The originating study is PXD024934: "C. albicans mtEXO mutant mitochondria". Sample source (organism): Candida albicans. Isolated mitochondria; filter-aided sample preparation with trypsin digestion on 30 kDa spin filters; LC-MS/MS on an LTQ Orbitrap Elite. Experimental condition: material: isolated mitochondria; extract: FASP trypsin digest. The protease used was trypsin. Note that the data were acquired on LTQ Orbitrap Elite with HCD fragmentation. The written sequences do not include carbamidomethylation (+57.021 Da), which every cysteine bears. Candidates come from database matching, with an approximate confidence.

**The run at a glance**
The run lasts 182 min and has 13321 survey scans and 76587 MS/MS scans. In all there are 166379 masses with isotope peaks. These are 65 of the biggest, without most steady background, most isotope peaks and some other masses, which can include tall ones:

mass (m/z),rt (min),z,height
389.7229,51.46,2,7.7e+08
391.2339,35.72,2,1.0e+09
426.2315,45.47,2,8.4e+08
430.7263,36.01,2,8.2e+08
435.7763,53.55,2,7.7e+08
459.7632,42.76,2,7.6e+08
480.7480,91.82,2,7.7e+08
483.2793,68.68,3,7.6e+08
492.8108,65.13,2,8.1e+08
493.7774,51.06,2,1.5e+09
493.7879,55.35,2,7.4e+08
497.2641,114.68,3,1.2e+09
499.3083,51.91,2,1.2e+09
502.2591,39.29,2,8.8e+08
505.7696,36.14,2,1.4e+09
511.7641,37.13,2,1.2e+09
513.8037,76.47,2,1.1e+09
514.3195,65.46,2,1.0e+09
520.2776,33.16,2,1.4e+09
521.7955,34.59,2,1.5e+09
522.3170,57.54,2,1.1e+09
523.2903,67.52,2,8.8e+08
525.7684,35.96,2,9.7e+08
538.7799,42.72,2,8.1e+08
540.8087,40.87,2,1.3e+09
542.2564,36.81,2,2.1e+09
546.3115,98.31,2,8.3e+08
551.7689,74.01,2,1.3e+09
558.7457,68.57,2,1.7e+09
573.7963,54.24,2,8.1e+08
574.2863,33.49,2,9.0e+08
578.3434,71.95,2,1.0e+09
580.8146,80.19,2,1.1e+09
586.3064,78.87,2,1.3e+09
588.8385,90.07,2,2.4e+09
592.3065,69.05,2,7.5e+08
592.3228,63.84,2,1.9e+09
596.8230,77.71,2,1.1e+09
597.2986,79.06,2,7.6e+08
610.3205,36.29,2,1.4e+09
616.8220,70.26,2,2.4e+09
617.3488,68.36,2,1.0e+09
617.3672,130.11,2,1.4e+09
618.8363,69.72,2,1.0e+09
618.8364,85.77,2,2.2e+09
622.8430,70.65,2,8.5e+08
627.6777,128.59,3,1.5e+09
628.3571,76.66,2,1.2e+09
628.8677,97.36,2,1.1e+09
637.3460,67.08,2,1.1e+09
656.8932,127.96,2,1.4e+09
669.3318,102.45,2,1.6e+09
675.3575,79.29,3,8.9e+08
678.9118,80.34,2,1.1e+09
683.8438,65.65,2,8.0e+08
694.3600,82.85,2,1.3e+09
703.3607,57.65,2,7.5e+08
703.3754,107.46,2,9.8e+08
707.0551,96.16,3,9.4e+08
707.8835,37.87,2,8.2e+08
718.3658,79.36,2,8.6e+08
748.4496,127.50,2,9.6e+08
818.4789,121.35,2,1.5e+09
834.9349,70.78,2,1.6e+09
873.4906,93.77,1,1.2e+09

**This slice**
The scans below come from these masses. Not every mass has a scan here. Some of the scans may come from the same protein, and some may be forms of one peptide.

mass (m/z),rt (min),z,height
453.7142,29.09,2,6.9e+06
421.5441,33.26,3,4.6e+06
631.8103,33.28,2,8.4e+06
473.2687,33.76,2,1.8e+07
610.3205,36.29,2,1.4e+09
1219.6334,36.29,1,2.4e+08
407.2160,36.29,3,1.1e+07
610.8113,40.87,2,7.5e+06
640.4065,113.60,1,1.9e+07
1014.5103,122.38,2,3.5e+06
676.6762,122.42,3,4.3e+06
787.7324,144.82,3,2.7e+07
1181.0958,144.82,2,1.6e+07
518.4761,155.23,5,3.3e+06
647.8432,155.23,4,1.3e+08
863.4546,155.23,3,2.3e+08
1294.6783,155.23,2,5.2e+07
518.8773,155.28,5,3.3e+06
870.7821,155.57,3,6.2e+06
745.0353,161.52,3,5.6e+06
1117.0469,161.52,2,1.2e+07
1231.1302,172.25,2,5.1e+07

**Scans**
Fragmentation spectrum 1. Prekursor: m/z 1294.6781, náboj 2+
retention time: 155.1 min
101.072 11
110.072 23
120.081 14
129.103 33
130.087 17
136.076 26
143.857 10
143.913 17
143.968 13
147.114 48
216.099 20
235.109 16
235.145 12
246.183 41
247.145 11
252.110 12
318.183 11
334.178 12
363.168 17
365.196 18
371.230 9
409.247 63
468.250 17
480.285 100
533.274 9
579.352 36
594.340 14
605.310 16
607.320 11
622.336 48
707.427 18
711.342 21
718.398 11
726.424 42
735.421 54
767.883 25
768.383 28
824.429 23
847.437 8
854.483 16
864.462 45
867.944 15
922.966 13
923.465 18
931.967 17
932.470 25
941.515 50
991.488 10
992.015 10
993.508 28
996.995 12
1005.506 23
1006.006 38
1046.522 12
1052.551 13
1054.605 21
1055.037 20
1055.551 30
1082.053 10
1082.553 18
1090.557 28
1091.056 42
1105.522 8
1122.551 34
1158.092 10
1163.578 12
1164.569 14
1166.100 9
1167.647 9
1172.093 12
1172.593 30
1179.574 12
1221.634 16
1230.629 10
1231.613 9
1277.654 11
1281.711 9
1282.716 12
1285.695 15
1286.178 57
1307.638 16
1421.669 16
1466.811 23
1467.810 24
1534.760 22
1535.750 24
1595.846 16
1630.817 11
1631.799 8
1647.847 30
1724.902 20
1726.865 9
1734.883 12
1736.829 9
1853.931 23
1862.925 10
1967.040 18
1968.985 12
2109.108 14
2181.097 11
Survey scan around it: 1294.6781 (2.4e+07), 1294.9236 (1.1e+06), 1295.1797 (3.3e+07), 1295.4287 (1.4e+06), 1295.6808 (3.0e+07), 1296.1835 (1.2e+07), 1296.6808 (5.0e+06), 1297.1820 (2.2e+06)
Ions assigned:
ion	m/z
y1 +K	147.114
y2 +V	246.183
y3 +Y	409.247
y4 +A	480.285
y5 +V	579.352
y6 +F	726.424
y7 +Q	854.483
y8 +S	941.515
y9 +L	1054.605
y13	1466.811
y14 +E	1595.846
y15 +E	1724.902
y16 +E	1853.931
y17 +L	1967.040
y18++ +H	1052.551
y20++ +LN	1166.100
y21++ +E	1230.629
b3 +KEL	371.230
b5 +NH	622.336
b6 +L	735.421
b7 +E	864.462
b8 +E	993.508
b9 +E	1122.551
b10 +G	1179.574
b11 +Q	1307.638
b12 +N	1421.669
b12++	711.342
b13 +L	1534.760
b13++	767.883
b14 +L	1647.847
b14++	824.429
b15 +S	1734.883
b15++	867.944
b16 +Q	1862.925
b16++	931.967
b17++ +F	1005.506
b18++ +V	1055.037
b19++ +A	1090.557
b20++ +Y	1172.093
b21++ +V	1221.634
y1-H2O	129.103
y1-NH3	130.087
b4-NH3	468.250
b5-NH3	605.310
b6-NH3	718.398
b7-NH3	847.437
b9-NH3	1105.522
b14-NH3	1630.817
b16-H2O++	922.966
b16-NH3++	923.465
b17-NH3++	996.995
b18-NH3++	1046.522
b19-NH3++	1082.053
b20-NH3++	1163.578
a5	594.340
a6	707.427
parent-NH3++	1286.178
internal SQ	216.099
internal AY	235.109
internal FV	247.145
internal NH	252.110
internal FVA	318.183
internal VAY	334.178
internal SQF	363.168
internal LNH	365.196
imm(Q)	101.072
imm(H)	110.072
imm(F)	120.081
imm(Y)	136.076
b13++ M+1	768.383
b16++ M+1	932.470
b17++ M+1	1006.006
b19-NH3++ M+1	1082.553
b19++ M+1	1091.056
b20++ M+1	1172.593
y13 M+1	1467.810
Candidate peptides:
#1 KELNHLEEEGQNLLSQFVAYVK, probability 99%
Protein: Mitochondrial outer membrane protein OM14 C-terminal domain-containing protein (CAALFM_C101490WA, Q5A8Z9)

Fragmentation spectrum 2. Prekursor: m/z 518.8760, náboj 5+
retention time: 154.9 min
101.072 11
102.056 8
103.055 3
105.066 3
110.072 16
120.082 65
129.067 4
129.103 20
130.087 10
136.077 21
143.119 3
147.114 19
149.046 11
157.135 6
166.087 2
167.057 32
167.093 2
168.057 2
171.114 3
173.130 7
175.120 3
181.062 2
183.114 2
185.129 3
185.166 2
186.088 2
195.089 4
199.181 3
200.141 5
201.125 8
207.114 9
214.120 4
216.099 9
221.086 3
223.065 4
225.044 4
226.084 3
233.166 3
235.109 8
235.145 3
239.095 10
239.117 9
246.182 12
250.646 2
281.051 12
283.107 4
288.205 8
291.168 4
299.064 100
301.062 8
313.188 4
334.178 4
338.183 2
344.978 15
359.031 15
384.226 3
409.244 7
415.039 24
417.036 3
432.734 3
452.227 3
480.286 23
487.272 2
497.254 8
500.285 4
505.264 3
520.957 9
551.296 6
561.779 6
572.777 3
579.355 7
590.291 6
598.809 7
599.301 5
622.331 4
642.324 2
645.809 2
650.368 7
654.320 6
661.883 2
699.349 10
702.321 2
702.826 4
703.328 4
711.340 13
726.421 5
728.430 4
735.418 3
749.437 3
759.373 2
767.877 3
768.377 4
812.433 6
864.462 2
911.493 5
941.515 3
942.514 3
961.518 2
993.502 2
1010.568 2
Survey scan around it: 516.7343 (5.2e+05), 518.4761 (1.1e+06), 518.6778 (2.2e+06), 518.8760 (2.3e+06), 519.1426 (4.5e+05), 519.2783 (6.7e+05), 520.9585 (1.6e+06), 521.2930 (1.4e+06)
Ions assigned:
ion	m/z
y1 +K	147.114
y2 +V	246.182
y3 +Y	409.244
y4 +A	480.286
y5 +V	579.355
y6 +F	726.421
y8 +SQ	941.515
b5	622.331
b6 +L	735.418
b7 +E	864.462
b7++	432.734
b8 +E	993.502
b8++	497.254
b9++ +E	561.779
b10++ +G	590.291
b11++ +Q	654.320
b12++ +N	711.340
b13++ +L	767.877
y1-H2O	129.103
y1-NH3	130.087
b11-NH3++	645.809
b12-NH3++	702.826
b13-NH3++	759.373
internal VAY	334.178
imm(Q)	101.072
imm(E)	102.056
imm(H)	110.072
imm(F)	120.082
imm(Y)	136.077
b12-NH3++ M+1	703.328
b13++ M+1	768.377
y8 M+1	942.514
Candidate peptides:
#1 KELNHLEEEGQNLLSQFVAYVK picked at isotope +2, probability 98%
Protein: Mitochondrial outer membrane protein OM14 C-terminal domain-containing protein (CAALFM_C101490WA, Q5A8Z9)

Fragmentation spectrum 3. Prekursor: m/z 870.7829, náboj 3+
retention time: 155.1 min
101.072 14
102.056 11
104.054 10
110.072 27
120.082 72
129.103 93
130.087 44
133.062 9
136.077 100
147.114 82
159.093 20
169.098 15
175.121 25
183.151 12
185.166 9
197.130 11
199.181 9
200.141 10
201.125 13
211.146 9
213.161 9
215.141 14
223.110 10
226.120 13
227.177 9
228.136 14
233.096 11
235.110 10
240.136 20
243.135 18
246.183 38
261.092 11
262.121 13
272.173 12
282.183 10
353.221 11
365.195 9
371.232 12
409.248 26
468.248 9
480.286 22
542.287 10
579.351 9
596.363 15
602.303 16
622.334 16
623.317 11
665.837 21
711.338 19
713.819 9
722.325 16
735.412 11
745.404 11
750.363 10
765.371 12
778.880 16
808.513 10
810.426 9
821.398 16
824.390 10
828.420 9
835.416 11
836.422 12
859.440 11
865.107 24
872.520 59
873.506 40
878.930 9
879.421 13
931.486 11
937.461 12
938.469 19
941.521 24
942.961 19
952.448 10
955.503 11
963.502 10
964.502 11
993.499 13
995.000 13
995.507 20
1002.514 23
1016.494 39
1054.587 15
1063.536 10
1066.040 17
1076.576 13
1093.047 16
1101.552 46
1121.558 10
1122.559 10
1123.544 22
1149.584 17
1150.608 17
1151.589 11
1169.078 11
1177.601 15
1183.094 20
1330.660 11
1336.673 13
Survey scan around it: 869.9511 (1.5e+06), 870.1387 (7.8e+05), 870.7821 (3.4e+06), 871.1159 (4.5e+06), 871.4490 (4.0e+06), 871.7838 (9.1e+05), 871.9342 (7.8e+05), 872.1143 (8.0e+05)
Compared with scan 1, this peptide measures about 21.99 Da heavier. Shared peaks include that scan's b8, y1, y2, y3, y4, y5, y8 and y9. Moved by the same mass, divided by the ion's charge: scan 1's b12++ to 722.325, b13++ to 778.880, b14++ to 835.416, b15++ to 878.930, b16++ to 942.961.
Ions assigned:
ion	m/z
y1 +K	147.114
y2 +V	246.183
y3 +Y	409.248
y4 +A	480.286
y5 +V	579.351
y8 +SQF	941.521
y9 +L	1054.587
y16++	938.469
y17++ +L	995.000
y18++ +H	1063.536
b3 +KEL	371.232
b4++ +N	243.135
b5 +H	622.334
b6 +L	735.412
b8 +EE	993.499
b12++	722.325
b13++ +L	778.880
b14++ +L	835.416
b15++ +S	878.930
b16++ +Q	942.961
b17++ +F	1016.494
b18++ +V	1066.040
b19++ +A	1101.552
b20++ +Y	1183.094
y1-H2O	129.103
y1-NH3	130.087
b2-H2O	240.136
b3-H2O	353.221
b4-NH3	468.248
b12-NH3++	713.819
b19-NH3++	1093.047
parent-NH3+++	865.107
internal LL-CO	199.181
internal LN-CO	200.141
internal LS	201.125
internal LL	227.177
internal LN	228.136
internal AY	235.110
internal LNH	365.195
imm(Q)	101.072
imm(E)	102.056
imm(H)	110.072
imm(F)	120.082
imm(Y)	136.077
y17++ M+1	995.507
Candidate peptides:
#1 KELNHLEEEGQNLLSQFVAYVK and a sodium ion in place of a proton (+21.982 Da), position not fixed by the fragments, probability 90%
Protein: Mitochondrial outer membrane protein OM14 C-terminal domain-containing protein (CAALFM_C101490WA, Q5A8Z9)

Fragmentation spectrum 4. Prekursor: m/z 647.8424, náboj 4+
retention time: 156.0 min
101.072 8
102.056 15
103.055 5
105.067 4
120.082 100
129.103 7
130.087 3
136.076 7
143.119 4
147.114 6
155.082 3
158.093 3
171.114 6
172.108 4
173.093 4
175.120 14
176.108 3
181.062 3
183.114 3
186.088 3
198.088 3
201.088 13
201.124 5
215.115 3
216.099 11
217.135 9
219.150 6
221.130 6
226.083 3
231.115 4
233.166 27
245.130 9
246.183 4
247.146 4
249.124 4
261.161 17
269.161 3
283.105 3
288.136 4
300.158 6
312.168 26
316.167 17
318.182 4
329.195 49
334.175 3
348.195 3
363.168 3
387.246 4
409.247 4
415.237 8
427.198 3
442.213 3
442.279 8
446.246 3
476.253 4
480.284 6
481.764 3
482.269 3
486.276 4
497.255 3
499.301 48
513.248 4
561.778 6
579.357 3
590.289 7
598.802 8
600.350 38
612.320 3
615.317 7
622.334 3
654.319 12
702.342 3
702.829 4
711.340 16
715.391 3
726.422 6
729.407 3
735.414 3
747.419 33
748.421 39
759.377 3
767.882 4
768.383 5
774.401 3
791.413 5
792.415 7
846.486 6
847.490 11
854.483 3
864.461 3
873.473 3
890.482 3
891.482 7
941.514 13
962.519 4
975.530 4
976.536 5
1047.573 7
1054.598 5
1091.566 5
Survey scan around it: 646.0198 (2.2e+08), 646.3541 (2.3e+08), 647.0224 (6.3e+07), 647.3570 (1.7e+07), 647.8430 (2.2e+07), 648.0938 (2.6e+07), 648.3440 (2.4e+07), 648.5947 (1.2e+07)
Same neutral mass as scan 1, at another charge. Recurring here: that scan's y2, y3, y4, y5, y6, y7, y8 and y9.
Ions assigned:
ion	m/z
y1 +K	147.114
y2 +V	246.183
y3 +Y	409.247
y4 +A	480.284
y5 +V	579.357
y6 +F	726.422
y7 +Q	854.483
y8 +S	941.514
y9 +L	1054.598
b5	622.334
b6 +L	735.414
b7 +E	864.461
b8++ +E	497.255
b9++ +E	561.778
b10++ +G	590.289
b11++ +Q	654.319
b12++ +N	711.340
b13++ +L	767.882
y1-H2O	129.103
y1-NH3	130.087
b12-NH3++	702.829
internal FVA	318.182
internal VAY	334.175
internal SQF	363.168
internal LSQF	476.253
imm(Q)	101.072
imm(E)	102.056
imm(F)	120.082
imm(Y)	136.076
b13++ M+1	768.383
Candidate peptides:
#1 KELNHLEEEGQNLLSQFVAYVK, probability 99%
Protein: Mitochondrial outer membrane protein OM14 C-terminal domain-containing protein (CAALFM_C101490WA, Q5A8Z9)

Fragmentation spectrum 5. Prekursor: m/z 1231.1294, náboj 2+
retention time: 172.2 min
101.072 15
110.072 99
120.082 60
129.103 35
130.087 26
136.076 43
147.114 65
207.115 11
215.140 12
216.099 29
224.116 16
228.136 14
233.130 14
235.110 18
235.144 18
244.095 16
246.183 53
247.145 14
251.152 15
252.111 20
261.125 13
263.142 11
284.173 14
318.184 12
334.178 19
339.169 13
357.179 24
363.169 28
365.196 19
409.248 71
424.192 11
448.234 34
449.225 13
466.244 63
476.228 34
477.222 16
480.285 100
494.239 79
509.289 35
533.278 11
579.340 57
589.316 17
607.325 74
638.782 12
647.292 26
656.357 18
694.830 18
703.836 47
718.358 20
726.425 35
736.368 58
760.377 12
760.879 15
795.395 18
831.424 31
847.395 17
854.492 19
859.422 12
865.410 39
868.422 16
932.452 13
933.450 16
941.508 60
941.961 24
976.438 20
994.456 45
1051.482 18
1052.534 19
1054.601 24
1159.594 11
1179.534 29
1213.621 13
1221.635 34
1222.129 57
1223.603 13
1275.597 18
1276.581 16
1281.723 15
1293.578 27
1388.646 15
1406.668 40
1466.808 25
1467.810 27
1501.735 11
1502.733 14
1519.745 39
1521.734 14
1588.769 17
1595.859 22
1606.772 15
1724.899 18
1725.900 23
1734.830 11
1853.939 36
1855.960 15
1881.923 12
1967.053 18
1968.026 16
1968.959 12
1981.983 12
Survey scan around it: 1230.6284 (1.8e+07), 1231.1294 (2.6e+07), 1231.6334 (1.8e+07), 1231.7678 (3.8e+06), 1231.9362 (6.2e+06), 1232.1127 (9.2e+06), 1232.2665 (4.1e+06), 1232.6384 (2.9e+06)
Ions assigned:
ion	m/z
y1 +K	147.114
y2 +V	246.183
y3 +Y	409.248
y4 +A	480.285
y6 +FV	726.425
y7 +Q	854.492
y8 +S	941.508
y9 +L	1054.601
y11 +NL	1281.723
y13 +GQ	1466.808
y14 +E	1595.859
y15 +E	1724.899
y16 +E	1853.939
b3 +ELN	357.179
b4 +H	494.239
b5 +L	607.325
b6 +E	736.368
b7 +E	865.410
b8 +E	994.456
b9 +G	1051.482
b10 +Q	1179.534
b11 +N	1293.578
b11++	647.292
b12 +L	1406.668
b12++	703.836
b13 +L	1519.745
b13++	760.377
b14 +S	1606.772
b15 +Q	1734.830
b16 +F	1881.923
y1-H2O	129.103
y1-NH3	130.087
b3-H2O	339.169
b4-H2O	476.228
b5-H2O	589.316
b6-H2O	718.358
b7-H2O	847.395
b8-H2O	976.438
b11-NH3++	638.782
b12-H2O	1388.646
b12-H2O++	694.830
b13-H2O	1501.735
b13-NH3	1502.733
b14-H2O	1588.769
b16-H2O++	932.452
a2	215.140
a4	466.244
parent-H2O++	1221.635
parent-NH3++	1222.129
internal AY-CO	207.115
internal SQ	216.099
internal NH-CO	224.116
internal LN	228.136
internal AY	235.110
internal YV-CO	235.144
internal FV	247.145
internal HL	251.152
internal NH	252.111
internal YV	263.142
internal FVA	318.184
internal VAY	334.178
internal SQF	363.169
internal LNH	365.196
imm(Q)	101.072
imm(H)	110.072
imm(F)	120.082
imm(Y)	136.076
b13++ M+1	760.879
y13 M+1	1467.810
y15 M+1	1725.900
Candidate peptides:
#1 ELNHLEEEGQNLLSQFVAYVK picked at isotope +1, probability 99%
Protein: Mitochondrial outer membrane protein OM14 C-terminal domain-containing protein (CAALFM_C101490WA, Q5A8Z9)

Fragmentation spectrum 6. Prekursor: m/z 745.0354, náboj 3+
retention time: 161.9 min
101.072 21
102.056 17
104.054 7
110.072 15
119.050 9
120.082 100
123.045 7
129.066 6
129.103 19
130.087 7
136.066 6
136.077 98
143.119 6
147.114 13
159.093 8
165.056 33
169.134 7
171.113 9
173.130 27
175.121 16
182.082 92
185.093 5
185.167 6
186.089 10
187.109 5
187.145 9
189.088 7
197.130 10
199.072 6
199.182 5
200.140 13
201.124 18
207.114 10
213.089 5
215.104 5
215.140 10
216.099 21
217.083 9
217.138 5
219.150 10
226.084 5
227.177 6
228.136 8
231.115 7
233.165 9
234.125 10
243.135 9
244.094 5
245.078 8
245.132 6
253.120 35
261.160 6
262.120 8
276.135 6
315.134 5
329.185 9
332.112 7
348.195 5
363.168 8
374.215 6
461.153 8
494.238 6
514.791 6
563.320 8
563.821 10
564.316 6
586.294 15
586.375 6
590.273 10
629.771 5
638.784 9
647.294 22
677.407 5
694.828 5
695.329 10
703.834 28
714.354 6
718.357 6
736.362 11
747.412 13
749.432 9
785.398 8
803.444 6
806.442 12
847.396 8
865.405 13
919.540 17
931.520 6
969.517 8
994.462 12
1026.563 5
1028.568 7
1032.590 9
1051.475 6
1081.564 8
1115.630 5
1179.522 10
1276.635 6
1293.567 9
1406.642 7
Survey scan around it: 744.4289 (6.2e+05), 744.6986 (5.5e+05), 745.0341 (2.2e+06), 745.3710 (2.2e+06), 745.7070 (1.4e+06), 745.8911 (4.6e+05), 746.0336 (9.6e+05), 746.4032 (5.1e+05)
Ions assigned:
ion	m/z
y1 +Y	182.082
y2 +A	253.120
y6	714.354
b2 +EL	243.135
b4 +NH	494.238
b6 +LE	736.362
b7 +E	865.405
b8 +E	994.462
b9 +G	1051.475
b10 +Q	1179.522
b10++	590.273
b11 +N	1293.567
b11++	647.294
b12 +L	1406.642
b12++	703.834
b6-H2O	718.357
b7-H2O	847.396
b11-NH3++	638.784
b12-H2O++	694.828
b12-NH3++	695.329
a1	102.056
a2	215.140
a3	329.185
internal VA-CO	143.119
internal VA	171.113
internal LS-CO	173.130
internal GQ	186.089
internal LL-CO	199.182
internal LN-CO	200.140
internal LS	201.124
internal SQ	216.099
internal LL	227.177
internal LN	228.136
internal QF	276.135
internal EGQ	315.134
internal SQF	363.168
imm(Q)	101.072
imm(H)	110.072
imm(F)	120.082
imm(Y)	136.077
Candidate peptides:
#1 ELNHLEEEGQNLLSQFVAY, probability 99%
Protein: Mitochondrial outer membrane protein OM14 C-terminal domain-containing protein (CAALFM_C101490WA, Q5A8Z9)

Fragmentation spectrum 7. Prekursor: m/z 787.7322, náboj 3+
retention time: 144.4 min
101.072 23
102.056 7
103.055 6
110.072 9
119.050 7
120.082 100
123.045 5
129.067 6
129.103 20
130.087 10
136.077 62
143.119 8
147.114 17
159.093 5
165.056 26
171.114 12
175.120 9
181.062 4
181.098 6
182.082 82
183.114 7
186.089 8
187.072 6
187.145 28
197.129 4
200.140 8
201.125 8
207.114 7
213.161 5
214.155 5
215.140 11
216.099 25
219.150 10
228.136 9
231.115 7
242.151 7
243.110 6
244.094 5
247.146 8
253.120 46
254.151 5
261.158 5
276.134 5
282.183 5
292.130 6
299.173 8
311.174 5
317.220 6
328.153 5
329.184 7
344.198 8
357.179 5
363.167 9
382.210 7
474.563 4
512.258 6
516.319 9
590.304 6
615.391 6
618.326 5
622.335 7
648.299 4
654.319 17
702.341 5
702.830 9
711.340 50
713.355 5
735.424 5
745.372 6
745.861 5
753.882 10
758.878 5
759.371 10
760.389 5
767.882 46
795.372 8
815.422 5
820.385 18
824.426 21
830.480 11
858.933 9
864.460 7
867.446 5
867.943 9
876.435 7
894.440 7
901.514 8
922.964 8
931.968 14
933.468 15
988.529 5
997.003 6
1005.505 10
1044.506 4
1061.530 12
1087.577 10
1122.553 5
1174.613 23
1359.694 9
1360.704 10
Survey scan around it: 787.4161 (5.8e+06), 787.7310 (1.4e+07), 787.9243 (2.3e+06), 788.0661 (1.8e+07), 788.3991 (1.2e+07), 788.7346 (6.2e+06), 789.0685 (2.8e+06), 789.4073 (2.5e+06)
Against scan 6, the neutral mass is about 128.09 Da heavier. Shared peaks include that scan's y1 and y2. Shifted by that mass, divided by the ion's charge: that scan's b4 to 622.335 (b5 here), b6 to 864.460 (b7 here), b8 to 1122.553 (b9 here), b10++ to 654.319 (b11++ here), b11++ to 711.340 (b12++ here).
Ions assigned:
ion	m/z
y1 +Y	182.082
y2 +A	253.120
b5	622.335
b6 +L	735.424
b7 +E	864.460
b9 +EE	1122.553
b11++ +GQ	654.319
b12++ +N	711.340
b13++ +L	767.882
b14++ +L	824.426
b15++ +S	867.943
b16++ +Q	931.968
b17++ +F	1005.505
b12-H2O++	702.341
b12-NH3++	702.830
b13-H2O++	758.878
b13-NH3++	759.371
b14-H2O++	815.422
b15-H2O++	858.933
b16-H2O++	922.964
internal VA-CO	143.119
internal VA	171.114
internal LS-H2O	183.114
internal GQ	186.089
internal EG	187.072
internal LN-CO	200.140
internal LS	201.125
internal SQ	216.099
internal FV-CO	219.150
internal LN	228.136
internal QN	243.110
internal FV	247.146
internal QF	276.134
internal LSQ-H2O	311.174
internal LSQ	329.184
internal ELN	357.179
internal SQF	363.167
imm(Q)	101.072
imm(E)	102.056
imm(H)	110.072
imm(F)	120.082
imm(Y)	136.077
Candidate peptides:
#1 KELNHLEEEGQNLLSQFVAY, probability 99%
Protein: Mitochondrial outer membrane protein OM14 C-terminal domain-containing protein (CAALFM_C101490WA, Q5A8Z9)

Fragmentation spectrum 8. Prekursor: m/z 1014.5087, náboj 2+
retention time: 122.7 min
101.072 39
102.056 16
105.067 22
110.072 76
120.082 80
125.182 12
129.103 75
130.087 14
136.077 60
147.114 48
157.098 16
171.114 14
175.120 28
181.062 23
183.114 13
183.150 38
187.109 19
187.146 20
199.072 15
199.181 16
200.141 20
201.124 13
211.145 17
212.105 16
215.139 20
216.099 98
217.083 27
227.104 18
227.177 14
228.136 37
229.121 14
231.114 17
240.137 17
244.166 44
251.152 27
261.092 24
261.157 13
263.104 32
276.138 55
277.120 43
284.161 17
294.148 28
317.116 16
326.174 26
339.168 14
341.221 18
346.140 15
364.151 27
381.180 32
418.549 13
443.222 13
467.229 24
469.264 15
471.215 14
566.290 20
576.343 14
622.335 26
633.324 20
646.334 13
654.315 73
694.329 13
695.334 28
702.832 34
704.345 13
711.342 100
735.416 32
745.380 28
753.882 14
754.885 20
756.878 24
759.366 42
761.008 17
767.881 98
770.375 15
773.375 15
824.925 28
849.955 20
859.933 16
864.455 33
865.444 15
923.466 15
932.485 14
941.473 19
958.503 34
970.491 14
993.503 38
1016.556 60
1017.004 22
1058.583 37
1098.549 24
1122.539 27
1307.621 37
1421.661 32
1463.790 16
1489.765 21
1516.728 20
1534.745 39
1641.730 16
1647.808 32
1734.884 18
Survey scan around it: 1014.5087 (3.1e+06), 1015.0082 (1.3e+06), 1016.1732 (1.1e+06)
Against scan 7, this peptide measures about 333.17 Da lighter. Recurring here: scan 7's b5, b6, b7, b9, b11++, b12++ and b13++.
Ions assigned:
ion	m/z
y2 +QF	294.148
y3 +S	381.180
b5	622.335
b6 +L	735.416
b7 +E	864.455
b8 +E	993.503
b9 +E	1122.539
b11 +GQ	1307.621
b11++	654.315
b12 +N	1421.661
b12++	711.342
b13 +L	1534.745
b13++	767.881
b14 +L	1647.808
b15 +S	1734.884
y2-NH3	277.120
y3-NH3	364.151
b2-H2O	240.137
b12-NH3++	702.832
b13-H2O	1516.728
b13-NH3++	759.366
b16-NH3++	923.466
internal NLL	341.221
imm(Q)	101.072
imm(E)	102.056
imm(H)	110.072
imm(F)	120.082
Candidate peptides:
#1 KELNHLEEEGQNLLSQF, probability 99%
Protein: Mitochondrial outer membrane protein OM14 C-terminal domain-containing protein (CAALFM_C101490WA, Q5A8Z9)

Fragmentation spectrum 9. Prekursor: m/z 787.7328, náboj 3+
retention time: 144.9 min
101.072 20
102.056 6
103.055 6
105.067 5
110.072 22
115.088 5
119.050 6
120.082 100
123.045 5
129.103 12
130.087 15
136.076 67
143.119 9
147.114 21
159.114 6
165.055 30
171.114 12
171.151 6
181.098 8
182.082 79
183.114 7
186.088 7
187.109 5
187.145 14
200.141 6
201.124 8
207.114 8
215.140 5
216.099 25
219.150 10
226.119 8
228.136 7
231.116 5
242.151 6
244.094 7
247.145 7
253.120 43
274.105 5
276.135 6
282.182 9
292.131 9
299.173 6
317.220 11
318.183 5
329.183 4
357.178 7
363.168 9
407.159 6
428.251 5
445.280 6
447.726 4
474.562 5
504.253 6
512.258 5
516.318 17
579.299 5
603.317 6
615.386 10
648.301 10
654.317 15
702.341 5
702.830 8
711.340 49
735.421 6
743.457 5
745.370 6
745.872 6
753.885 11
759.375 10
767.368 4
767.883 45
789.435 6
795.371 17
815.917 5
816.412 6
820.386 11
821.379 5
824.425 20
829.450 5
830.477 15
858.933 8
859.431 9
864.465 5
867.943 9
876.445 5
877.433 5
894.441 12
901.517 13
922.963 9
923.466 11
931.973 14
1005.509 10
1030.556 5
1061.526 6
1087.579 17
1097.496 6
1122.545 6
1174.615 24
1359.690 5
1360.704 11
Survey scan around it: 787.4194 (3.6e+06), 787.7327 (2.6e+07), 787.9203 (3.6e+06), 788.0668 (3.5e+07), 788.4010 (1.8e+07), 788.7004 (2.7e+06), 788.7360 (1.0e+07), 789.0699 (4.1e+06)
Same precursor as scan 7. Shared peaks include that scan's b12++, b13++, b14++, b15++, b16++, b17++, y1 and y2.
Ions assigned:
ion	m/z
y1 +Y	182.082
y2 +A	253.120
b6	735.421
b7 +E	864.465
b9 +EE	1122.545
b11++ +GQ	654.317
b12++ +N	711.340
b13++ +L	767.883
b14++ +L	824.425
b15++ +S	867.943
b16++ +Q	931.973
b17++ +F	1005.509
b12-H2O++	702.341
b12-NH3++	702.830
b13-NH3++	759.375
b14-NH3++	815.917
b15-H2O++	858.933
b15-NH3++	859.431
b16-H2O++	922.963
b16-NH3++	923.466
internal VA-CO	143.119
internal VA	171.114
internal LS-H2O	183.114
internal GQ	186.088
internal LN-CO	200.141
internal LS	201.124
internal SQ	216.099
internal FV-CO	219.150
internal LN	228.136
internal FV	247.145
internal QF	276.135
internal FVA	318.183
internal LSQ	329.183
internal ELN	357.178
internal SQF	363.168
internal NLLS	428.251
imm(Q)	101.072
imm(E)	102.056
imm(H)	110.072
imm(F)	120.082
imm(Y)	136.076
b14-NH3++ M+1	816.412
Candidate peptides:
#1 KELNHLEEEGQNLLSQFVAY, probability 99%
Protein: Mitochondrial outer membrane protein OM14 C-terminal domain-containing protein (CAALFM_C101490WA, Q5A8Z9)

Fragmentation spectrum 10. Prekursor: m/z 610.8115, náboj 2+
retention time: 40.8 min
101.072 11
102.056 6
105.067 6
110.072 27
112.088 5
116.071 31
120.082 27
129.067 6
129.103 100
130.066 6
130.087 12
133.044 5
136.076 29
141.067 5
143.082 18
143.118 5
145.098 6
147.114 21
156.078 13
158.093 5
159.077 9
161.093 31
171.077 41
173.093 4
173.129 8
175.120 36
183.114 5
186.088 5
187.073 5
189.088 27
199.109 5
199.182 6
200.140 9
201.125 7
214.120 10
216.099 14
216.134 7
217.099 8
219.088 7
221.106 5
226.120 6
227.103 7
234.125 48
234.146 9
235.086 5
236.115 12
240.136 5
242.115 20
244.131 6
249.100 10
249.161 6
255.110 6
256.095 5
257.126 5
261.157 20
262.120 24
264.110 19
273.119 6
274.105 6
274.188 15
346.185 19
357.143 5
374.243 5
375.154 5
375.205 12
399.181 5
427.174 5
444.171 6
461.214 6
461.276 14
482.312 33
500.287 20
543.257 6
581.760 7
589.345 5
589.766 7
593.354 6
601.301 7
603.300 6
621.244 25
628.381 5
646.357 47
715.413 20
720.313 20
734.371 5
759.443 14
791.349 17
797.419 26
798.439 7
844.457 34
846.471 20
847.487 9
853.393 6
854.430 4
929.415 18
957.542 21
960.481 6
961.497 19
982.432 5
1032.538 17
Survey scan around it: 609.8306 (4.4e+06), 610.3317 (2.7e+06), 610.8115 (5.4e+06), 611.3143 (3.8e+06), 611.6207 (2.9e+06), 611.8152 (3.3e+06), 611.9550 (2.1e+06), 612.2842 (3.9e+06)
Ions assigned:
ion	m/z
y1 +K	147.114
y2 +N	261.157
y3 +L	374.243
y4 +S	461.276
y6 +GQ	646.357
y7 +I	759.443
y8 +S	846.471
y9 +N[Deamidated]	961.497
y10 +A	1032.538
b2 +ST	189.088
b4 +AN[Deamidated]	375.154
b10	960.481
y1-H2O	129.103
y1-NH3	130.087
y2-NH3	244.131
b2-H2O	171.077
b3-H2O	242.115
b4-H2O	357.143
b5-H2O	444.171
a2	161.093
internal GQS-H2O	255.110
internal AN[Deamidated]S-H2O	256.095
internal GQS	273.119
internal AN[Deamidated]S	274.105
imm(Q)	101.072
Candidate peptides:
#1 STAN[Deamidated]SIGQSLNK, probability 99%
Protein: Mitochondrial outer membrane protein OM14 C-terminal domain-containing protein (CAALFM_C101490WA, Q5A8Z9)

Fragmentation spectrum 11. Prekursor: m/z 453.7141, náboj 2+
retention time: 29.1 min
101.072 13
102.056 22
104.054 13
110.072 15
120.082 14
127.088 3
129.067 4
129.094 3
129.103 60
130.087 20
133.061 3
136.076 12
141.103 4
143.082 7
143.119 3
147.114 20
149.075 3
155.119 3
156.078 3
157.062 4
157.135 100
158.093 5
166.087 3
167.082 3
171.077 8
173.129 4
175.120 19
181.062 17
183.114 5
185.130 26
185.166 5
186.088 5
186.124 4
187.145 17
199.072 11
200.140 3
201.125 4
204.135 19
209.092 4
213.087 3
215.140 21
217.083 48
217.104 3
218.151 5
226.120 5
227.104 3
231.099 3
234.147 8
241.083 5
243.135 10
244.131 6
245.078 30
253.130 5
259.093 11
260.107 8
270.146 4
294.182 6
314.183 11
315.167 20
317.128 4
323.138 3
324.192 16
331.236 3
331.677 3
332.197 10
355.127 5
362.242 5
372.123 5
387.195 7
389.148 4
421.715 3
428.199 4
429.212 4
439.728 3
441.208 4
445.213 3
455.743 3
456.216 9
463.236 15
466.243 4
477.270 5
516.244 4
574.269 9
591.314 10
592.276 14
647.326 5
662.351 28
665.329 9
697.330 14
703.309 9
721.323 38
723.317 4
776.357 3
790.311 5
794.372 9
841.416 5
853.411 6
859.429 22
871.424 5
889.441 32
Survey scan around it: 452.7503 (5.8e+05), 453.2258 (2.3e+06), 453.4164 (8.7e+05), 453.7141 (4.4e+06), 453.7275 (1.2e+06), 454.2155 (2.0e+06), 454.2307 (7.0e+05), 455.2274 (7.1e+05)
Ions assigned:
ion	m/z
y1 +K	147.114
y2 +S	234.147
y3 +K	362.242
y4 +D	477.270
y5 +N	591.314
y6 +A	662.351
y6++	331.677
b2 +DE	245.078
y1-H2O	129.103
y1-NH3	130.087
y7-H2O++	387.195
a2	217.083
imm(E)	102.056
Candidate peptides:
#1 DEANDKSK, probability 99%
Protein: Mitochondrial outer membrane protein OM14 C-terminal domain-containing protein (CAALFM_C101490WA, Q5A8Z9)

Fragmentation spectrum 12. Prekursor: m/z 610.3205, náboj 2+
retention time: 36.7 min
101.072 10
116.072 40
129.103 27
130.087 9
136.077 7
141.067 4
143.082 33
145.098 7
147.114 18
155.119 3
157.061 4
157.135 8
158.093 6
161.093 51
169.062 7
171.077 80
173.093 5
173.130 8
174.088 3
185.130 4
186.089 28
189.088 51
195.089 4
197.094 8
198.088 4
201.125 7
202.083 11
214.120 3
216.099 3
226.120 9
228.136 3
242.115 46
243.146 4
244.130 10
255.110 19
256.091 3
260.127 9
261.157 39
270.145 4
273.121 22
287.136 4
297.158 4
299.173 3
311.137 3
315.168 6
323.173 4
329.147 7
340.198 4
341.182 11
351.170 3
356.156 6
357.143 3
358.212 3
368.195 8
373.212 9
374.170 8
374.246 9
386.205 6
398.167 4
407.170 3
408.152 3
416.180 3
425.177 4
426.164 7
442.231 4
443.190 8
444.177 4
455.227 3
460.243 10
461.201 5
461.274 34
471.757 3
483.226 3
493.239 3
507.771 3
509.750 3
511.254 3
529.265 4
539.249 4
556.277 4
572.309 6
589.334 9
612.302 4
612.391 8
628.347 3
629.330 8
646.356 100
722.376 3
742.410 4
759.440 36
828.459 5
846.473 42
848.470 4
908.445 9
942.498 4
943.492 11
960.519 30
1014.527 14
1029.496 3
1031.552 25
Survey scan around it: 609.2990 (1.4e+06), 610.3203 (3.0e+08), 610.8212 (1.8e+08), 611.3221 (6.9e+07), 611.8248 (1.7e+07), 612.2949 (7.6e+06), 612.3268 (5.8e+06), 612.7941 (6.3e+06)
Against scan 10, this peptide measures about 0.98 Da lighter. Shared peaks include scan 10's b2, y1, y2, y3, y4, y6, y7 and y8. Moved by the same mass: scan 10's b4 to 374.170, y9 to 960.519, y10 to 1031.552.
Ions assigned:
ion	m/z
y1 +K	147.114
y2 +N	261.157
y3 +L	374.246
y4 +S	461.274
y5 +Q	589.334
y6 +G	646.356
y7 +I	759.440
y8 +S	846.473
y9 +N	960.519
y10 +A	1031.552
b2 +ST	189.088
b3 +A	260.127
b4 +N	374.170
b5 +S	461.201
y1-H2O	129.103
y1-NH3	130.087
y2-H2O	243.146
y2-NH3	244.130
y5-NH3	572.309
y6-H2O	628.347
y6-NH3	629.330
y6-NH3++	315.168
y7-NH3	742.410
y8-H2O	828.459
y9-H2O	942.498
y9-NH3	943.492
y9-H2O++	471.757
y10-NH3	1014.527
y10-NH3++	507.771
b2-H2O	171.077
b3-H2O	242.115
b4-H2O	356.156
b4-NH3	357.143
b5-H2O	443.190
b5-NH3	444.177
b6-H2O	556.277
a2	161.093
internal TA-CO	145.098
internal AN-CO	158.093
internal TA	173.093
internal SI-CO	173.130
internal NS-CO	174.088
internal AN	186.089
internal QS-H2O	198.088
internal SI	201.125
internal NS	202.083
internal QS	216.099
internal LN	228.136
internal ANS-H2O	255.110
internal ANS	273.121
internal TAN	287.136
internal IGQ	299.173
internal ANSI	386.205
imm(Q)	101.072
Candidate peptides:
#1 STANSIGQSLNK, probability 99%
Protein: Mitochondrial outer membrane protein OM14 C-terminal domain-containing protein (CAALFM_C101490WA, Q5A8Z9)
Another precursor seems to contribute: LAQGEYVSPEK/2 at m/z 610.81, with b2 185.130, y3 373.212, y4 460.243, y6 722.376, y8 908.445

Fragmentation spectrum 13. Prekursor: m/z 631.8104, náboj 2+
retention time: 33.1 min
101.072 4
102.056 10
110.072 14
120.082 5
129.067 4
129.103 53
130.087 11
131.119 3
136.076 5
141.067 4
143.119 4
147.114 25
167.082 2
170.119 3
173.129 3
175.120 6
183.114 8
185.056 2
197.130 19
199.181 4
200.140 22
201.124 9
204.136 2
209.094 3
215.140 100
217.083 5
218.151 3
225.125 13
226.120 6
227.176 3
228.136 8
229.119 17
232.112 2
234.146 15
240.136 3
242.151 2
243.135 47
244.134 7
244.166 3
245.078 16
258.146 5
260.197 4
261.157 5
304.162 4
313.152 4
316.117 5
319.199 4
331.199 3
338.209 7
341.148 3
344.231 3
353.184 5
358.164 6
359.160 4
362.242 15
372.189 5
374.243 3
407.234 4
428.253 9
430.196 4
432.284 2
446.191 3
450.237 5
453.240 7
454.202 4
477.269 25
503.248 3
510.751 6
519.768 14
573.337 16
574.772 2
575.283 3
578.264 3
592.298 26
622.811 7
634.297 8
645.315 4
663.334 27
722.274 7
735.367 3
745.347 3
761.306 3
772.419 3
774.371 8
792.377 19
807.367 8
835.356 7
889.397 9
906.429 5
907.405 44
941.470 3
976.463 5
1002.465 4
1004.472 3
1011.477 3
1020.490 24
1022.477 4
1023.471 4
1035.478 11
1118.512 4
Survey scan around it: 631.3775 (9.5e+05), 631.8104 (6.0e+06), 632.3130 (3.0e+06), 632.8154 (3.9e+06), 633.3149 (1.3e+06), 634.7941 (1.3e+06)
Against scan 11, the neutral mass is about 356.19 Da heavier. Shared peaks include scan 11's y1, y2, y3 and y4.
Ions assigned:
ion	m/z
y1 +K	147.114
y2 +S	234.146
y3 +K	362.242
y4 +D	477.269
y5 +N[Deamidated]	592.298
y6 +A	663.334
y7 +E	792.377
y8 +D	907.405
y8++	454.202
y9 +L	1020.490
y9++	510.751
b2 +EL	243.135
y1-H2O	129.103
y1-NH3	130.087
y3-H2O	344.231
y7-H2O	774.371
y8-H2O	889.397
b2-H2O	225.125
b3-H2O	338.209
b4-H2O	453.240
b9-H2O	1011.477
a1	102.056
a2	215.140
parent-H2O++	622.811
internal LL-CO	199.181
internal LD-CO	201.124
internal DE-CO	217.083
internal LL	227.176
internal LD	229.119
internal DE	245.078
internal DEA	316.117
internal LDE	358.164
internal N[Deamidated]DK	359.160
internal AN[Deamidated]DK	430.196
internal N[Deamidated]DKS	446.191
Candidate peptides:
#1 ELLDEAN[Deamidated]DKSK, probability 99%
Protein: Mitochondrial outer membrane protein OM14 C-terminal domain-containing protein (CAALFM_C101490WA, Q5A8Z9)

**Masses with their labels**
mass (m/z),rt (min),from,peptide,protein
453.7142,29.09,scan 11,DEANDKSK,Mitochondrial outer membrane protein OM14 C-terminal domain-containing protein (Q5A8Z9)
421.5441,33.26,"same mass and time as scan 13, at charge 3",ELLDEAN[Deamidated]DKSK,Mitochondrial outer membrane protein OM14 C-terminal domain-containing protein (Q5A8Z9)
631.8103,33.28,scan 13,ELLDEAN[Deamidated]DKSK,Mitochondrial outer membrane protein OM14 C-terminal domain-containing protein (Q5A8Z9)
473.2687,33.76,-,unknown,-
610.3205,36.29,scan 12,STANSIGQSLNK,Mitochondrial outer membrane protein OM14 C-terminal domain-containing protein (Q5A8Z9)
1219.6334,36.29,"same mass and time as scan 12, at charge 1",STANSIGQSLNK,Mitochondrial outer membrane protein OM14 C-terminal domain-containing protein (Q5A8Z9)
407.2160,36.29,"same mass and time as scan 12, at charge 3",STANSIGQSLNK,Mitochondrial outer membrane protein OM14 C-terminal domain-containing protein (Q5A8Z9)
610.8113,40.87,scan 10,STAN[Deamidated]SIGQSLNK,Mitochondrial outer membrane protein OM14 C-terminal domain-containing protein (Q5A8Z9)
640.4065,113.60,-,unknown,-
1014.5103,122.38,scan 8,KELNHLEEEGQNLLSQF,Mitochondrial outer membrane protein OM14 C-terminal domain-containing protein (Q5A8Z9)
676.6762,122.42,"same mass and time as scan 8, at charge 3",KELNHLEEEGQNLLSQF,Mitochondrial outer membrane protein OM14 C-terminal domain-containing protein (Q5A8Z9)
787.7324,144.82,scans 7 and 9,KELNHLEEEGQNLLSQFVAY,Mitochondrial outer membrane protein OM14 C-terminal domain-containing protein (Q5A8Z9)
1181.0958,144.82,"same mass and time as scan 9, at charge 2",KELNHLEEEGQNLLSQFVAY,Mitochondrial outer membrane protein OM14 C-terminal domain-containing protein (Q5A8Z9)
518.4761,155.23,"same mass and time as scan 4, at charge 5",KELNHLEEEGQNLLSQFVAYVK,Mitochondrial outer membrane protein OM14 C-terminal domain-containing protein (Q5A8Z9)
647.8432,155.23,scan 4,KELNHLEEEGQNLLSQFVAYVK,Mitochondrial outer membrane protein OM14 C-terminal domain-containing protein (Q5A8Z9)
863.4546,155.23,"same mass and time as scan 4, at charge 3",KELNHLEEEGQNLLSQFVAYVK,Mitochondrial outer membrane protein OM14 C-terminal domain-containing protein (Q5A8Z9)
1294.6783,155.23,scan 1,KELNHLEEEGQNLLSQFVAYVK,Mitochondrial outer membrane protein OM14 C-terminal domain-containing protein (Q5A8Z9)
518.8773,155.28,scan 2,KELNHLEEEGQNLLSQFVAYVK picked at isotope +2,Mitochondrial outer membrane protein OM14 C-terminal domain-containing protein (Q5A8Z9)
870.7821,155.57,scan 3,KELNHLEEEGQNLLSQFVAYVK with a sodium ion in place of a proton (+21.982 Da) (unlocalised),Mitochondrial outer membrane protein OM14 C-terminal domain-containing protein (Q5A8Z9)
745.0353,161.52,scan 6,ELNHLEEEGQNLLSQFVAY,Mitochondrial outer membrane protein OM14 C-terminal domain-containing protein (Q5A8Z9)
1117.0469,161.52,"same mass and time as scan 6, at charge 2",ELNHLEEEGQNLLSQFVAY,Mitochondrial outer membrane protein OM14 C-terminal domain-containing protein (Q5A8Z9)
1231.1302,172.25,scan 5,ELNHLEEEGQNLLSQFVAYVK picked at isotope +1,Mitochondrial outer membrane protein OM14 C-terminal domain-containing protein (Q5A8Z9)

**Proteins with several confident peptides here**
- Scans 1, 2, 3, 4, 5, 6, 7, 8, 9, 10, 11, 12 and 13: 8 peptides of Mitochondrial outer membrane protein OM14 C-terminal domain-containing protein (CAALFM_C101490WA, Q5A8Z9). These scans cover residues 61-71 and 79-112 of its 200 residues.